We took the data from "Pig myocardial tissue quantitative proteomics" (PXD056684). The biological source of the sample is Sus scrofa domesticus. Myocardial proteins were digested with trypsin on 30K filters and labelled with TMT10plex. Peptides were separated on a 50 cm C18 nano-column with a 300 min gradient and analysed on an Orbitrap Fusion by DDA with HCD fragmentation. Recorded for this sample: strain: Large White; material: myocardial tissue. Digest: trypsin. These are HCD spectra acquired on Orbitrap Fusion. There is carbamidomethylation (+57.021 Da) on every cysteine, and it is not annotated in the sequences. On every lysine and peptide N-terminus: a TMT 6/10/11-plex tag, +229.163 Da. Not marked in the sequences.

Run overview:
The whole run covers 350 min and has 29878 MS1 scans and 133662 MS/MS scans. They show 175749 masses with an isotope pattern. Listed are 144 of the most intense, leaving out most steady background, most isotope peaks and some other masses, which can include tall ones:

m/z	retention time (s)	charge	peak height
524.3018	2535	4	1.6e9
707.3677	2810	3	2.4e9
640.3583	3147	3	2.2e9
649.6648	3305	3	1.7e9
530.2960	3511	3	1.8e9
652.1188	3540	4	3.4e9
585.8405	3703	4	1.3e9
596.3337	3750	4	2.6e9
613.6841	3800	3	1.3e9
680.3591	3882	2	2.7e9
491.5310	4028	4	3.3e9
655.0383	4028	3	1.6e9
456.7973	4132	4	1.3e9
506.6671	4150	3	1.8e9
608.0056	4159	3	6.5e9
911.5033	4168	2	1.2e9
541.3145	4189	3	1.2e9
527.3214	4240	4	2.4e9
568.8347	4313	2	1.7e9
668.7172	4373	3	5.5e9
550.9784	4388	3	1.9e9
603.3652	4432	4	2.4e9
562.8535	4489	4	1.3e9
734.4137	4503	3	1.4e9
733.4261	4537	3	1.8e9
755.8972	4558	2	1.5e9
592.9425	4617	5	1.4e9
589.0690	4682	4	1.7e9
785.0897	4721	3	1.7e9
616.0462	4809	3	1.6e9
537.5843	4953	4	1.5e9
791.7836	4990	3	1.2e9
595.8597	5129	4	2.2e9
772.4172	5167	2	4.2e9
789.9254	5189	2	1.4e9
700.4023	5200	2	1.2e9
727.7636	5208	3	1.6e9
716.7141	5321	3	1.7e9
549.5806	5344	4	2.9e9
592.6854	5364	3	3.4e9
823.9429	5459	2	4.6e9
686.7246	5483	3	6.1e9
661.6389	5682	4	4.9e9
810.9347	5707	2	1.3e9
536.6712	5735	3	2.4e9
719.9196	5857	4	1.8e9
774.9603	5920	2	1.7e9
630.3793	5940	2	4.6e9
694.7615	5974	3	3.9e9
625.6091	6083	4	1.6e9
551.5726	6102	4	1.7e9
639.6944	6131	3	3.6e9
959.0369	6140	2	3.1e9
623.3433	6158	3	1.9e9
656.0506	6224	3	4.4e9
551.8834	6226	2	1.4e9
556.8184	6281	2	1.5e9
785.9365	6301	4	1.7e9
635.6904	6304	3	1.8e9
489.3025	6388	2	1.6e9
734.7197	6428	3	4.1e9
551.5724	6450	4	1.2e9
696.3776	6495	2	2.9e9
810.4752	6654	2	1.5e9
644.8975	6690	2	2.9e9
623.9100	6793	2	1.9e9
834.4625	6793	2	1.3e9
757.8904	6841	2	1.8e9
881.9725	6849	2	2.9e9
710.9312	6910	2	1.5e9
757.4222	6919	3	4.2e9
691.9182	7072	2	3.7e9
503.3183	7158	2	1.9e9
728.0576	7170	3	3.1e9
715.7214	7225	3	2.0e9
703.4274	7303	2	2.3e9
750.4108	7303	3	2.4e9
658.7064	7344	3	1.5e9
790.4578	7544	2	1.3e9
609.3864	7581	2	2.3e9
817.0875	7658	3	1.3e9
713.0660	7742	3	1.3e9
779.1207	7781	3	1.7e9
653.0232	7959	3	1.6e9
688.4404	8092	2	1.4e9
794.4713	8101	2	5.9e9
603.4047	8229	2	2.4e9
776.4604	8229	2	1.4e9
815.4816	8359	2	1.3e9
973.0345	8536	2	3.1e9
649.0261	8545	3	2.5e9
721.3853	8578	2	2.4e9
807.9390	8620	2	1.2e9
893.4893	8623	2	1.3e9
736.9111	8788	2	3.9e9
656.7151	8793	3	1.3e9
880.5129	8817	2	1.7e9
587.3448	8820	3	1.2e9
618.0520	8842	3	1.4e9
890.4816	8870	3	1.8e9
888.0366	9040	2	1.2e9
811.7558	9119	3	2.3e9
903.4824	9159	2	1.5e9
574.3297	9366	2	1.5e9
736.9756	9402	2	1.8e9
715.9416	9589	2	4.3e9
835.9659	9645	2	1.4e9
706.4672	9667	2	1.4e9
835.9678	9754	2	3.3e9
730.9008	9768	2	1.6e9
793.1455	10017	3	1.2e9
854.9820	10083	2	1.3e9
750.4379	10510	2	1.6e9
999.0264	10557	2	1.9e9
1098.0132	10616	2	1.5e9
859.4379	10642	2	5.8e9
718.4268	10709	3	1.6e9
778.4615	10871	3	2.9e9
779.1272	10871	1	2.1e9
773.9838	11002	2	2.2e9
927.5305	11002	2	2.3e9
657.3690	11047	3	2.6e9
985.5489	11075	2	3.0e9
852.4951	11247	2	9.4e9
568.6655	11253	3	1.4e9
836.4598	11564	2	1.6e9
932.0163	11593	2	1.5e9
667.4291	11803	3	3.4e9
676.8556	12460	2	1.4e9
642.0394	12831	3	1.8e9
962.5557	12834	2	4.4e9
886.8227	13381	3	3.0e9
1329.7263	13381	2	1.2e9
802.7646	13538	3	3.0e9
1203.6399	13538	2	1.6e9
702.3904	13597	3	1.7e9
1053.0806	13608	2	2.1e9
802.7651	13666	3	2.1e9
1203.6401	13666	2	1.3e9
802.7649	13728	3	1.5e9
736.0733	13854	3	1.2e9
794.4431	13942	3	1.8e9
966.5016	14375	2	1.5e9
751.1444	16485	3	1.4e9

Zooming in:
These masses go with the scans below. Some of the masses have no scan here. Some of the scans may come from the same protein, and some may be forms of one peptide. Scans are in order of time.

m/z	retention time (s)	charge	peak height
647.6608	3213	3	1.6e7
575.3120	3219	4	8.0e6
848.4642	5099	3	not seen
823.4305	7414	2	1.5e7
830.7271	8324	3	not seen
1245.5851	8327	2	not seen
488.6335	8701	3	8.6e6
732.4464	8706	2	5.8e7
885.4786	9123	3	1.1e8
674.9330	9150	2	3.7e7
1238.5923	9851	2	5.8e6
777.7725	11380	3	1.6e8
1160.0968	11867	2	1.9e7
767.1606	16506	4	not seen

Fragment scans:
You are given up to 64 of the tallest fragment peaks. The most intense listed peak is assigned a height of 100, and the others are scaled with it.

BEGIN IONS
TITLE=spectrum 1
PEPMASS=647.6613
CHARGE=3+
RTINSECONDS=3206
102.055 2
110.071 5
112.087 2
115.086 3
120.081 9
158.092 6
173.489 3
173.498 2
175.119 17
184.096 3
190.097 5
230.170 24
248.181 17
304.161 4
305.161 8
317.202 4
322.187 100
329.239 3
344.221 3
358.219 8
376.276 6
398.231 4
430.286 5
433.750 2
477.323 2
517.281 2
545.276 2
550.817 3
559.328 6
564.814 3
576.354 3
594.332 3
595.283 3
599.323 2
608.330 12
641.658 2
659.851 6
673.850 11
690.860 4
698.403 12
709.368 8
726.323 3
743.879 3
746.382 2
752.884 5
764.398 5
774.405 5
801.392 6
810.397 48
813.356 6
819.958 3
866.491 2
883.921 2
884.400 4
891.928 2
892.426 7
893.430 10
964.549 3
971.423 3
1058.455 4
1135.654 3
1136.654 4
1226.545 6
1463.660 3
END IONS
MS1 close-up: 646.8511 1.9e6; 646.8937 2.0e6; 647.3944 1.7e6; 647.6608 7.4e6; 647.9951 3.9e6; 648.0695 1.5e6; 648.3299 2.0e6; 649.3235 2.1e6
Best hit: SLERPASSASMASDFR (firm, 99%)
Source protein: Sorbin and SH3 domain containing 2 (A0A8D1EKN5)
Assigned peaks: immonium E = 102.055; immonium R-NH3 = 112.087; immonium F = 120.081; y1-NH3 = 158.092; y1 = 175.119; cleaved tag = 230.170; y2-NH3 = 305.161; b1 = 317.202; y2 = 322.187; b4++ = 358.219; b5-NH3++ = 398.231; b2 = 430.286; b6-NH3++ = 433.750; b3 = 559.328; b9++ = 564.814; y5 = 595.283; b10-H2O++ = 599.323; b10++ = 608.330; precursor-H2O+++ = 641.658; b11++ = 673.850; b4-NH3 = 698.403; b12++ = 709.368; y6 = 726.323; b13-H2O++ = 743.879; b13++ = 752.884; b14-H2O++ = 801.392; b14++ = 810.397; y7 = 813.356; b6-NH3 = 866.491; y8 = 884.400; y9 = 971.423; y10 = 1058.455; y12 = 1226.545

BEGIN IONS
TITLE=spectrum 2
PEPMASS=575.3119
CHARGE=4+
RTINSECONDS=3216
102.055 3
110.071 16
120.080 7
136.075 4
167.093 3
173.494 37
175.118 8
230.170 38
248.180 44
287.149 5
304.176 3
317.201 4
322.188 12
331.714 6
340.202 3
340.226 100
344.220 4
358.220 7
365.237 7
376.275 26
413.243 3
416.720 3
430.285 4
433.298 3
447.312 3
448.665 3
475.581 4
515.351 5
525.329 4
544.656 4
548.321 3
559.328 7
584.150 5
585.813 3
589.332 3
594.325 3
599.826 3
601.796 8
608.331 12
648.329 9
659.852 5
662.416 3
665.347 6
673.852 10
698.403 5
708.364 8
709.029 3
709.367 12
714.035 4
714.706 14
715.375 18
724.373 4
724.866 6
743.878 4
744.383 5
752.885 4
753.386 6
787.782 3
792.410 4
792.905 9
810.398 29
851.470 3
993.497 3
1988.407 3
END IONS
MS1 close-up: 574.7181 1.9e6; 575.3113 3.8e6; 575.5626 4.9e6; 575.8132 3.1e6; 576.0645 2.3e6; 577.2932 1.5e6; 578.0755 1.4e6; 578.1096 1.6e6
Against scan 1, this peptide measures about 357.26 Da heavier. The peaks in common include scan 1's b2, b3, b4++, b10++, b11++, b12++, b13++ and b14++.
Best hit: SLERPASSASMASDFRK (firm, 99%)
Source protein: Sorbin and SH3 domain containing 2 (A0A8D1EKN5)
Assigned peaks: immonium E = 102.055; immonium F = 120.080; cleaved tag = 230.170; internal FR = 304.176; b1 = 317.201; y3-NH3++ = 331.714; y3++ = 340.226; b4++ = 358.220; y1 = 376.275; b2 = 430.285; y2-NH3 = 515.351; b3 = 559.328; y8++ = 585.813; b10++ = 608.331; y3-NH3 = 662.416; b11++ = 673.852; b4-NH3 = 698.403; y11++ = 708.364; b12++ = 709.367; y12++ = 743.878; y12++ isotope = 744.383; b13++ = 752.885; b13++ isotope = 753.386; y13++ = 792.410; b14++ = 810.398

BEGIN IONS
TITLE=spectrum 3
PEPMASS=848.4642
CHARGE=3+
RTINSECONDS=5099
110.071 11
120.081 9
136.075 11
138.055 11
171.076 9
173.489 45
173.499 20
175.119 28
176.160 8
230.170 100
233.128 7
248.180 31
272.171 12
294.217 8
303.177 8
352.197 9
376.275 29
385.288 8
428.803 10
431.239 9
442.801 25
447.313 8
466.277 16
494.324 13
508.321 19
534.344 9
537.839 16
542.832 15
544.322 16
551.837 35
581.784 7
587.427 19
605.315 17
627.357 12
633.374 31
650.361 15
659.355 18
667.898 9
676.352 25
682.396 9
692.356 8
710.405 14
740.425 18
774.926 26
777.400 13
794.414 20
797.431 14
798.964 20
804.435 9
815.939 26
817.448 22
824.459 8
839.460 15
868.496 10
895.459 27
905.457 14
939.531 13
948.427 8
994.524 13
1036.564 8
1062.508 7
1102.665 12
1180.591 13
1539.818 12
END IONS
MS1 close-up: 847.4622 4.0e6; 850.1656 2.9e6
Best hit: KPISMSPYGEVTGSPSPPPR at M+1 (firm, 99%)
Source protein: Sorbin and SH3 domain containing 2 (A0A8D1EKN5)
Assigned peaks: immonium Y = 136.075; y1 = 175.119; cleaved tag = 230.170; y2 = 272.171; b1++ = 294.217; y3-NH3 = 352.197; b4++ = 442.801; y4 = 466.277; b5++ = 508.321; b6-H2O++ = 542.832; b6++ = 551.837; b1 = 587.427; y6 = 650.361; b9++ = 710.405; b10++ = 774.926; y8 = 794.414; b11++ = 824.459; y9 = 895.459; y10 = 994.524; b6 = 1102.665; y12 = 1180.591

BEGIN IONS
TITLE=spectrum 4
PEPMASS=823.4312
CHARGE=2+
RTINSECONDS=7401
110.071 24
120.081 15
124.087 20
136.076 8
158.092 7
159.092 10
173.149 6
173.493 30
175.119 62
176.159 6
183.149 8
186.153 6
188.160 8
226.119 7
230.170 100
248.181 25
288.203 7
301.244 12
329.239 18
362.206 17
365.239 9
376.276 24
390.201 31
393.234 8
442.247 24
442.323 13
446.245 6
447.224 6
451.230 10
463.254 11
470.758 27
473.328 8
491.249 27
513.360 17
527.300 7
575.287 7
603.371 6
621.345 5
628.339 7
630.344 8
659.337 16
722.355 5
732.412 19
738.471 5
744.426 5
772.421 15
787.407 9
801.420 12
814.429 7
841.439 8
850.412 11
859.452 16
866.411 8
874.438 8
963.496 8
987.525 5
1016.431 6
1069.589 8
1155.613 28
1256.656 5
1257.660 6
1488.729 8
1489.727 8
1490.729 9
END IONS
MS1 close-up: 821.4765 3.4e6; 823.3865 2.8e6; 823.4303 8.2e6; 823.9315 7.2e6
Best hit: CTPALSPIWTDR (firm, 99%)
Source protein: Sorbin and SH3 domain containing 2 (A0A8D1EKN5)
Assigned peaks: y1-NH3 = 158.092; immonium W = 159.092; y1 = 175.119; cleaved tag = 230.170; a1 = 362.206; b1 = 390.201; a2 = 463.254; b2 = 491.249; b4 = 659.337; a5 = 744.426; b5 = 772.421; y6 = 787.407; precursor-H2O++ = 814.429; b6-H2O = 841.439; b6 = 859.452; y7 = 874.438; y8 = 987.525; b8 = 1069.589; y10 = 1155.613; y11 = 1256.656; y11 isotope = 1257.660

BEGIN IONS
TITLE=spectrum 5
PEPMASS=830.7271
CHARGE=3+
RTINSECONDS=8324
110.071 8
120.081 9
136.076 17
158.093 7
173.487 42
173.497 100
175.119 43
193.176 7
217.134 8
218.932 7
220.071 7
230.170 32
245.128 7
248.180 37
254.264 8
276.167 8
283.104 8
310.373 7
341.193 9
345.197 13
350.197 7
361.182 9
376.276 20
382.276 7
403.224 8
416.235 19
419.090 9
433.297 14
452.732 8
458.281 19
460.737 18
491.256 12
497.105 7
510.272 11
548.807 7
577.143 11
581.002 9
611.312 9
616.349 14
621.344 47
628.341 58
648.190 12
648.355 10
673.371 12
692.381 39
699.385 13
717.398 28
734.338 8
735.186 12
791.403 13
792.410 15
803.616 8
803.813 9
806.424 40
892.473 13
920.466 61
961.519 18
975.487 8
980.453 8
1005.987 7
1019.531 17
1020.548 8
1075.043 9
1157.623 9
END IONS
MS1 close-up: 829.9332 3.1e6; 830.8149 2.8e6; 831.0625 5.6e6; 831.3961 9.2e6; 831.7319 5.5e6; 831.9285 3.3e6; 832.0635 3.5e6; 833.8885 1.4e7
Best hit: ADISTPFLQEDYM[Oxidation]QDSQTR (good, 90%)
Source protein: Sorbin and SH3 domain containing 2 (A0A8D1EKN5)
Assigned peaks: immonium F = 120.081; immonium Y = 136.076; y1-NH3 = 158.093; y1 = 175.119; cleaved tag = 230.170; y2 = 276.167; b2 = 416.235; y4 = 491.256; b4 = 616.349; b5-H2O = 699.385; b5 = 717.398; y6 = 734.338; b7 = 961.519

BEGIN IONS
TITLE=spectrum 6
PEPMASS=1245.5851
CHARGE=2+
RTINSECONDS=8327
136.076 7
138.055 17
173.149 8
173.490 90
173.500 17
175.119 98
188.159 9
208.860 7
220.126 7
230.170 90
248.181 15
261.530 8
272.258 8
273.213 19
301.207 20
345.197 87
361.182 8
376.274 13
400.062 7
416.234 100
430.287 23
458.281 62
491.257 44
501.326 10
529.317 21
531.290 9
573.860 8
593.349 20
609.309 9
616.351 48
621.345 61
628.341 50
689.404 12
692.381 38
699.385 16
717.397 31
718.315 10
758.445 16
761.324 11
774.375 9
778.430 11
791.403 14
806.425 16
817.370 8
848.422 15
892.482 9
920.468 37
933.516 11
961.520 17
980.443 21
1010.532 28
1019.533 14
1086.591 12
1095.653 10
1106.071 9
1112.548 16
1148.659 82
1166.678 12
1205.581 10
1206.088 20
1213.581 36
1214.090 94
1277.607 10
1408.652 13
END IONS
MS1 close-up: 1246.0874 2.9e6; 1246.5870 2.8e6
The same neutral mass as scan 5, in a different charge state and at about the same time. Recurring here: scan 5's b2, b4, b5, b7, y1 and y4.
Best hit: ADISTPFLQEDYM[Oxidation]QDSQTR (good, 90%)
Source protein: Sorbin and SH3 domain containing 2 (A0A8D1EKN5)
Assigned peaks: immonium Y = 136.076; y1 = 175.119; cleaved tag = 230.170; a1 = 273.213; b1 = 301.207; b2 = 416.234; y4 = 491.257; a3 = 501.326; b3 = 529.317; b4 = 616.351; a5 = 689.404; b5-H2O = 699.385; b5 = 717.397; b7 = 961.520; y8-CH4SO = 980.443; precursor-CH4SO++ = 1213.581; precursor-CH4SO++ isotope = 1214.090

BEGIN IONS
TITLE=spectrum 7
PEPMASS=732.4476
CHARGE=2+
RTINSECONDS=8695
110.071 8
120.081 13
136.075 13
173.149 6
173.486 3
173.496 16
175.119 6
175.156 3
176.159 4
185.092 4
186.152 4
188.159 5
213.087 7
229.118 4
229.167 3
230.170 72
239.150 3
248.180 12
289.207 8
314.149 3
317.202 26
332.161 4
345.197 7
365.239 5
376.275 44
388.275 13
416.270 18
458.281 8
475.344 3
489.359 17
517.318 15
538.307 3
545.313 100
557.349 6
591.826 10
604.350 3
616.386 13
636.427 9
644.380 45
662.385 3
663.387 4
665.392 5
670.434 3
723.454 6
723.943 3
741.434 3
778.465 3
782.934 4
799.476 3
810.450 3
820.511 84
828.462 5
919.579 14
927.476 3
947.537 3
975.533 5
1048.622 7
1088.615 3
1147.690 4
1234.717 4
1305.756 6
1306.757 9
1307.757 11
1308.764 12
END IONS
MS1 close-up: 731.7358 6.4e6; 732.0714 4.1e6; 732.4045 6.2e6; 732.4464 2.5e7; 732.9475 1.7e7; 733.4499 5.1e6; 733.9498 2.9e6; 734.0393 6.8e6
Best hit: SVEVPSFLK (firm, 99%)
Source protein: Sorbin and SH3 domain containing 2 (A0A8D1EKN5)
Assigned peaks: immonium F = 120.081; internal PS = 185.092; internal VE = 229.118; cleaved tag = 230.170; a1 = 289.207; internal PSF-H2O = 314.149; b1 = 317.202; internal PSF = 332.161; y1 = 376.275; a2 = 388.275; b2 = 416.270; y2 = 489.359; a3 = 517.318; b3 = 545.313; a4 = 616.386; y3 = 636.427; b4 = 644.380; y4 = 723.454; b5 = 741.434; b6-H2O = 810.450; y5 = 820.511; b6 = 828.462; y6 = 919.579; a7 = 947.537; b7 = 975.533; y7 = 1048.622; b8 = 1088.615; y8 = 1147.690

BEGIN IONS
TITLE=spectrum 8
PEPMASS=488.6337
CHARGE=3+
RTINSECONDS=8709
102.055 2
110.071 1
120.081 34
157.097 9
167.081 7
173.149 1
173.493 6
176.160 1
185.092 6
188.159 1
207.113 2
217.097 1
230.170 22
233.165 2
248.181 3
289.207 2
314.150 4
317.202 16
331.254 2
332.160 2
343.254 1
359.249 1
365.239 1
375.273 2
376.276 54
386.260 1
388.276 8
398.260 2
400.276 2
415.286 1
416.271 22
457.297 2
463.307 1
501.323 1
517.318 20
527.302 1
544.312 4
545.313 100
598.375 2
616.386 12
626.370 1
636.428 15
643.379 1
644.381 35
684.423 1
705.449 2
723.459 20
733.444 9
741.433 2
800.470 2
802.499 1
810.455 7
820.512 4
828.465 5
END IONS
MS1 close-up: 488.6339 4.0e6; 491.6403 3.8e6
Same neutral mass as scan 7, at another charge and at about the same time. The peaks in common include scan 7's b3, b4, b5, b6, y1, y3, y4 and y5.
Best hit: SVEVPSFLK (firm, 99%)
Source protein: Sorbin and SH3 domain containing 2 (A0A8D1EKN5)
Assigned peaks: immonium E = 102.055; immonium F = 120.081; internal PS-CO = 157.097; internal PS-H2O = 167.081; internal PS = 185.092; cleaved tag = 230.170; a1 = 289.207; internal PSF-H2O = 314.150; b1 = 317.202; internal PSF = 332.160; y1-NH3 = 359.249; y1 = 376.276; a2 = 388.276; b2-H2O = 398.260; b2 = 416.271; a3 = 517.318; b3-H2O = 527.302; b3 = 545.313; a4 = 616.386; b4-H2O = 626.370; y3 = 636.428; b4 = 644.381; y4-H2O = 705.449; y4 = 723.459; b5 = 741.433; a6 = 800.470; y5-H2O = 802.499; b6-H2O = 810.455; y5 = 820.512; b6 = 828.465

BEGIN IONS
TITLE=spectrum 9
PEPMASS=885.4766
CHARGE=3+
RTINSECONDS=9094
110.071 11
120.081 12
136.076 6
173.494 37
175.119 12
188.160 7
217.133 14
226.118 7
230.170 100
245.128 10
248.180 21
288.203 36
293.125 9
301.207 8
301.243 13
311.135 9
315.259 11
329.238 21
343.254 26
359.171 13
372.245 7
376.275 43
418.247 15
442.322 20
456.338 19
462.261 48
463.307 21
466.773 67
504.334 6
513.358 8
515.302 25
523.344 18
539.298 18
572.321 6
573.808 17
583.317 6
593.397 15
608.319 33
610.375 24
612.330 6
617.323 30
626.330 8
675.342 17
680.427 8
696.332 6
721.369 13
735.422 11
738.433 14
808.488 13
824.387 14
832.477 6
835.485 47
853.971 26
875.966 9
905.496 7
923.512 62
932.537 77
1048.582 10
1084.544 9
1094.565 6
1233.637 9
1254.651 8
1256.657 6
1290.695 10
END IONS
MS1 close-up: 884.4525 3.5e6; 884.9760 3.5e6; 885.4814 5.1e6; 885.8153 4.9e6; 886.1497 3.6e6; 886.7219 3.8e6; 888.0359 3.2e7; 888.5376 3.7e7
Best hit: LIHSQDPGSSIPFNPPQFSK (good, 90%)
Source protein: Sorbin and SH3 domain containing 2 (A0A8D1EKN5)
Assigned peaks: immonium H = 110.071; immonium F = 120.081; internal PF-CO = 217.133; internal PQ = 226.118; cleaved tag = 230.170; internal PF = 245.128; a1 = 315.259; b1 = 343.254; internal PFN = 359.171; y1 = 376.275; y5++ = 418.247; b2 = 456.338; b6++ = 462.261; y2 = 463.307; y6++ = 466.773; b8++ = 539.298; b9-H2O++ = 573.808; b3 = 593.397; y3 = 610.375; b10-H2O++ = 617.323; b10++ = 626.330; b4 = 680.427; y4 = 738.433; b5 = 808.488; y5 = 835.485; b6-H2O = 905.496; b6 = 923.512; y6 = 932.537; b10-H2O = 1233.637; y9 = 1290.695
Looks chimeric with: LGDGLFLQCCK/2 at m/z 884.98, with b3 = 515.302; b4 = 572.321; y3 = 696.332; b6 = 832.477; y6 = 1084.544; y8 = 1254.651

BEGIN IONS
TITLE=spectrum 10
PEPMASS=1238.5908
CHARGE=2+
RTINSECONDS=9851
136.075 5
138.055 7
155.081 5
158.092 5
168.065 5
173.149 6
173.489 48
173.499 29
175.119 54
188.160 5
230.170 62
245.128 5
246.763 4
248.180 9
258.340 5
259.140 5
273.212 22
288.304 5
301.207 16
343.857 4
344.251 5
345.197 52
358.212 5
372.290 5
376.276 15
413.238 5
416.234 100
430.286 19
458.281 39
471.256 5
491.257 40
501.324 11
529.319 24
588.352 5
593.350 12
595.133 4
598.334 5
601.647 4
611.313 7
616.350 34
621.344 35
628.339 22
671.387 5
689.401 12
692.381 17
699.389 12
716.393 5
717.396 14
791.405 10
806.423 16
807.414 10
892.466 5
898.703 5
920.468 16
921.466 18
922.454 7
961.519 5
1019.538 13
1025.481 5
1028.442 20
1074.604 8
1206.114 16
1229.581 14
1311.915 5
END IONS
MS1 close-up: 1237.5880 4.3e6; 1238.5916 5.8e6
Best hit: ADISTPFLQEDYMQDSQTR at M+2 (firm, 99%)
Source protein: Sorbin and SH3 domain containing 2 (A0A8D1EKN5)
Assigned peaks: immonium Y = 136.075; y1-NH3 = 158.092; y1 = 175.119; cleaved tag = 230.170; y2-NH3 = 259.140; a1 = 273.212; b1 = 301.207; internal PFL = 358.212; b2 = 416.234; y4 = 491.257; a3 = 501.324; b3 = 529.319; a4 = 588.352; b4-H2O = 598.334; b4 = 616.350; a5 = 689.401; b5-H2O = 699.389; b5 = 717.396; b7 = 961.519; y8 = 1028.442; b8 = 1074.604

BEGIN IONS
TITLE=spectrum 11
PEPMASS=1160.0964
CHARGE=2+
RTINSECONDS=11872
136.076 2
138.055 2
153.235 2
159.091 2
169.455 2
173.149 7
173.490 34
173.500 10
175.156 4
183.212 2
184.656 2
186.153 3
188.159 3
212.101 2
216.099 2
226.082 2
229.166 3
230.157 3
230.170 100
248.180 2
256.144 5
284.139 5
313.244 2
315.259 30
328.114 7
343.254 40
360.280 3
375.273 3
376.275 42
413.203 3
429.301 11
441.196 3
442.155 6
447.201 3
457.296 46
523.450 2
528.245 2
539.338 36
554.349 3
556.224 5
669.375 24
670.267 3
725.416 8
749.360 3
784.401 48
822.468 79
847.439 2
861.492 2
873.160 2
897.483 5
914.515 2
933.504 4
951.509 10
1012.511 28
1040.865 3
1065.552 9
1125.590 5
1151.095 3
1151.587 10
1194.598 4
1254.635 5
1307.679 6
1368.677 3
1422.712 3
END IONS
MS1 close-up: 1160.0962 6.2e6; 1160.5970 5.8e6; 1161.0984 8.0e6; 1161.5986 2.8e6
Best hit: INPDDIDLENEPWYK (firm, 99%)
Source protein: Sorbin and SH3 domain containing 2 (A0A8D1EKN5)
Assigned peaks: immonium Y = 136.076; immonium W = 159.091; internal NP = 212.101; cleaved tag = 230.170; internal PW-CO = 256.144; internal PW = 284.139; a1 = 315.259; internal PDD = 328.114; b1 = 343.254; y1 = 376.275; a2 = 429.301; internal PDDI = 441.196; internal NPDD = 442.155; internal PWY = 447.201; b2 = 457.296; y2 = 539.338; b3 = 554.349; internal PDDID = 556.224; b4 = 669.375; y3 = 725.416; b5 = 784.401; y4 = 822.468; b6 = 897.483; y5-H2O = 933.504; y5 = 951.509; b7 = 1012.511; y6 = 1065.552; b8 = 1125.590; precursor-H2O++ = 1151.095; precursor-NH3++ = 1151.587; y7 = 1194.598; b9 = 1254.635; y8 = 1307.679; b10 = 1368.677; y9 = 1422.712

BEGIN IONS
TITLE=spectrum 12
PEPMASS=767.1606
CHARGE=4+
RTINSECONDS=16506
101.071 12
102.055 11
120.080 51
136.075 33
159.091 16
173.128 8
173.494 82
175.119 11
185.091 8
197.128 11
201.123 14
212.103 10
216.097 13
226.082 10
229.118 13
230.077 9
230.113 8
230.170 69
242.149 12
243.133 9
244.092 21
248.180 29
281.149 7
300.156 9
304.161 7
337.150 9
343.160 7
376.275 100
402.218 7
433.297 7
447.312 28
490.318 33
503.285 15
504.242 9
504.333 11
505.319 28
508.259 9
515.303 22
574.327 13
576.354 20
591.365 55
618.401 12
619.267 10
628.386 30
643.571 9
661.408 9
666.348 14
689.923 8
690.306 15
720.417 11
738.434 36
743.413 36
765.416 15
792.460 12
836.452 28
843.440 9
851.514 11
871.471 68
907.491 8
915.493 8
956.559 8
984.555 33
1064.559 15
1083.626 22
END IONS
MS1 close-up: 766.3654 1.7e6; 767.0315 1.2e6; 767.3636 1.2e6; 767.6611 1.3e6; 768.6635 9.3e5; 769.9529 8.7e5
Best hit: GDILDQLVTNTQIPSCTELFTNK (firm, 99%)
Source protein: Sorbin and SH3 domain containing 2 (A0A8D1EKN5)
Assigned peaks: immonium Q = 101.071; immonium E = 102.055; immonium F = 120.080; internal VT-CO = 173.128; internal PS = 185.091; internal VT = 201.123; internal TQ-H2O = 212.103; internal TN = 216.097; internal DI = 229.118; internal TQ = 230.113; cleaved tag = 230.170; internal QL = 242.149; internal EL = 243.133; internal DQ = 244.092; y1 = 376.275; b2 = 402.218; y2 = 490.318; b3 = 515.303; y3 = 591.365; b4 = 628.386; y4-H2O = 720.417; y4 = 738.434; b5 = 743.413; y5 = 851.514; b6 = 871.471; a7 = 956.559; b7 = 984.555; b8 = 1083.626

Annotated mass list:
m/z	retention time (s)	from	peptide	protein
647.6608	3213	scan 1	SLERPASSASMASDFR	Sorbin and SH3 domain containing 2 (A0A8D1EKN5)
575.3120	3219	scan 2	SLERPASSASMASDFRK	Sorbin and SH3 domain containing 2 (A0A8D1EKN5)
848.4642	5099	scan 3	KPISMSPYGEVTGSPSPPPR at M+1	Sorbin and SH3 domain containing 2 (A0A8D1EKN5)
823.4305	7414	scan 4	CTPALSPIWTDR	Sorbin and SH3 domain containing 2 (A0A8D1EKN5)
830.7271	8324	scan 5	ADISTPFLQEDYM[Oxidation]QDSQTR	Sorbin and SH3 domain containing 2 (A0A8D1EKN5)
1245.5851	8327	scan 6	ADISTPFLQEDYM[Oxidation]QDSQTR	Sorbin and SH3 domain containing 2 (A0A8D1EKN5)
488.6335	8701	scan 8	SVEVPSFLK	Sorbin and SH3 domain containing 2 (A0A8D1EKN5)
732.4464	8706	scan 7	SVEVPSFLK	Sorbin and SH3 domain containing 2 (A0A8D1EKN5)
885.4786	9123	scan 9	LIHSQDPGSSIPFNPPQFSK	Sorbin and SH3 domain containing 2 (A0A8D1EKN5)
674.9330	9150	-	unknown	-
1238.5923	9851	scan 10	ADISTPFLQEDYMQDSQTR at M+2	Sorbin and SH3 domain containing 2 (A0A8D1EKN5)
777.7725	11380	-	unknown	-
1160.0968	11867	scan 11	INPDDIDLENEPWYK	Sorbin and SH3 domain containing 2 (A0A8D1EKN5)
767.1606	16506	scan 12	GDILDQLVTNTQIPSCTELFTNK	Sorbin and SH3 domain containing 2 (A0A8D1EKN5)

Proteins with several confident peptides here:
- Scans 1, 2, 3, 4, 5, 6, 7, 8, 9, 10, 11 and 12: 9 peptides of Sorbin and SH3 domain containing 2 (A0A8D1EKN5). These scans cover residues 97-119, 168-186, 193-221, 549-568, 577-603 and 643-659 of its 1432 residues.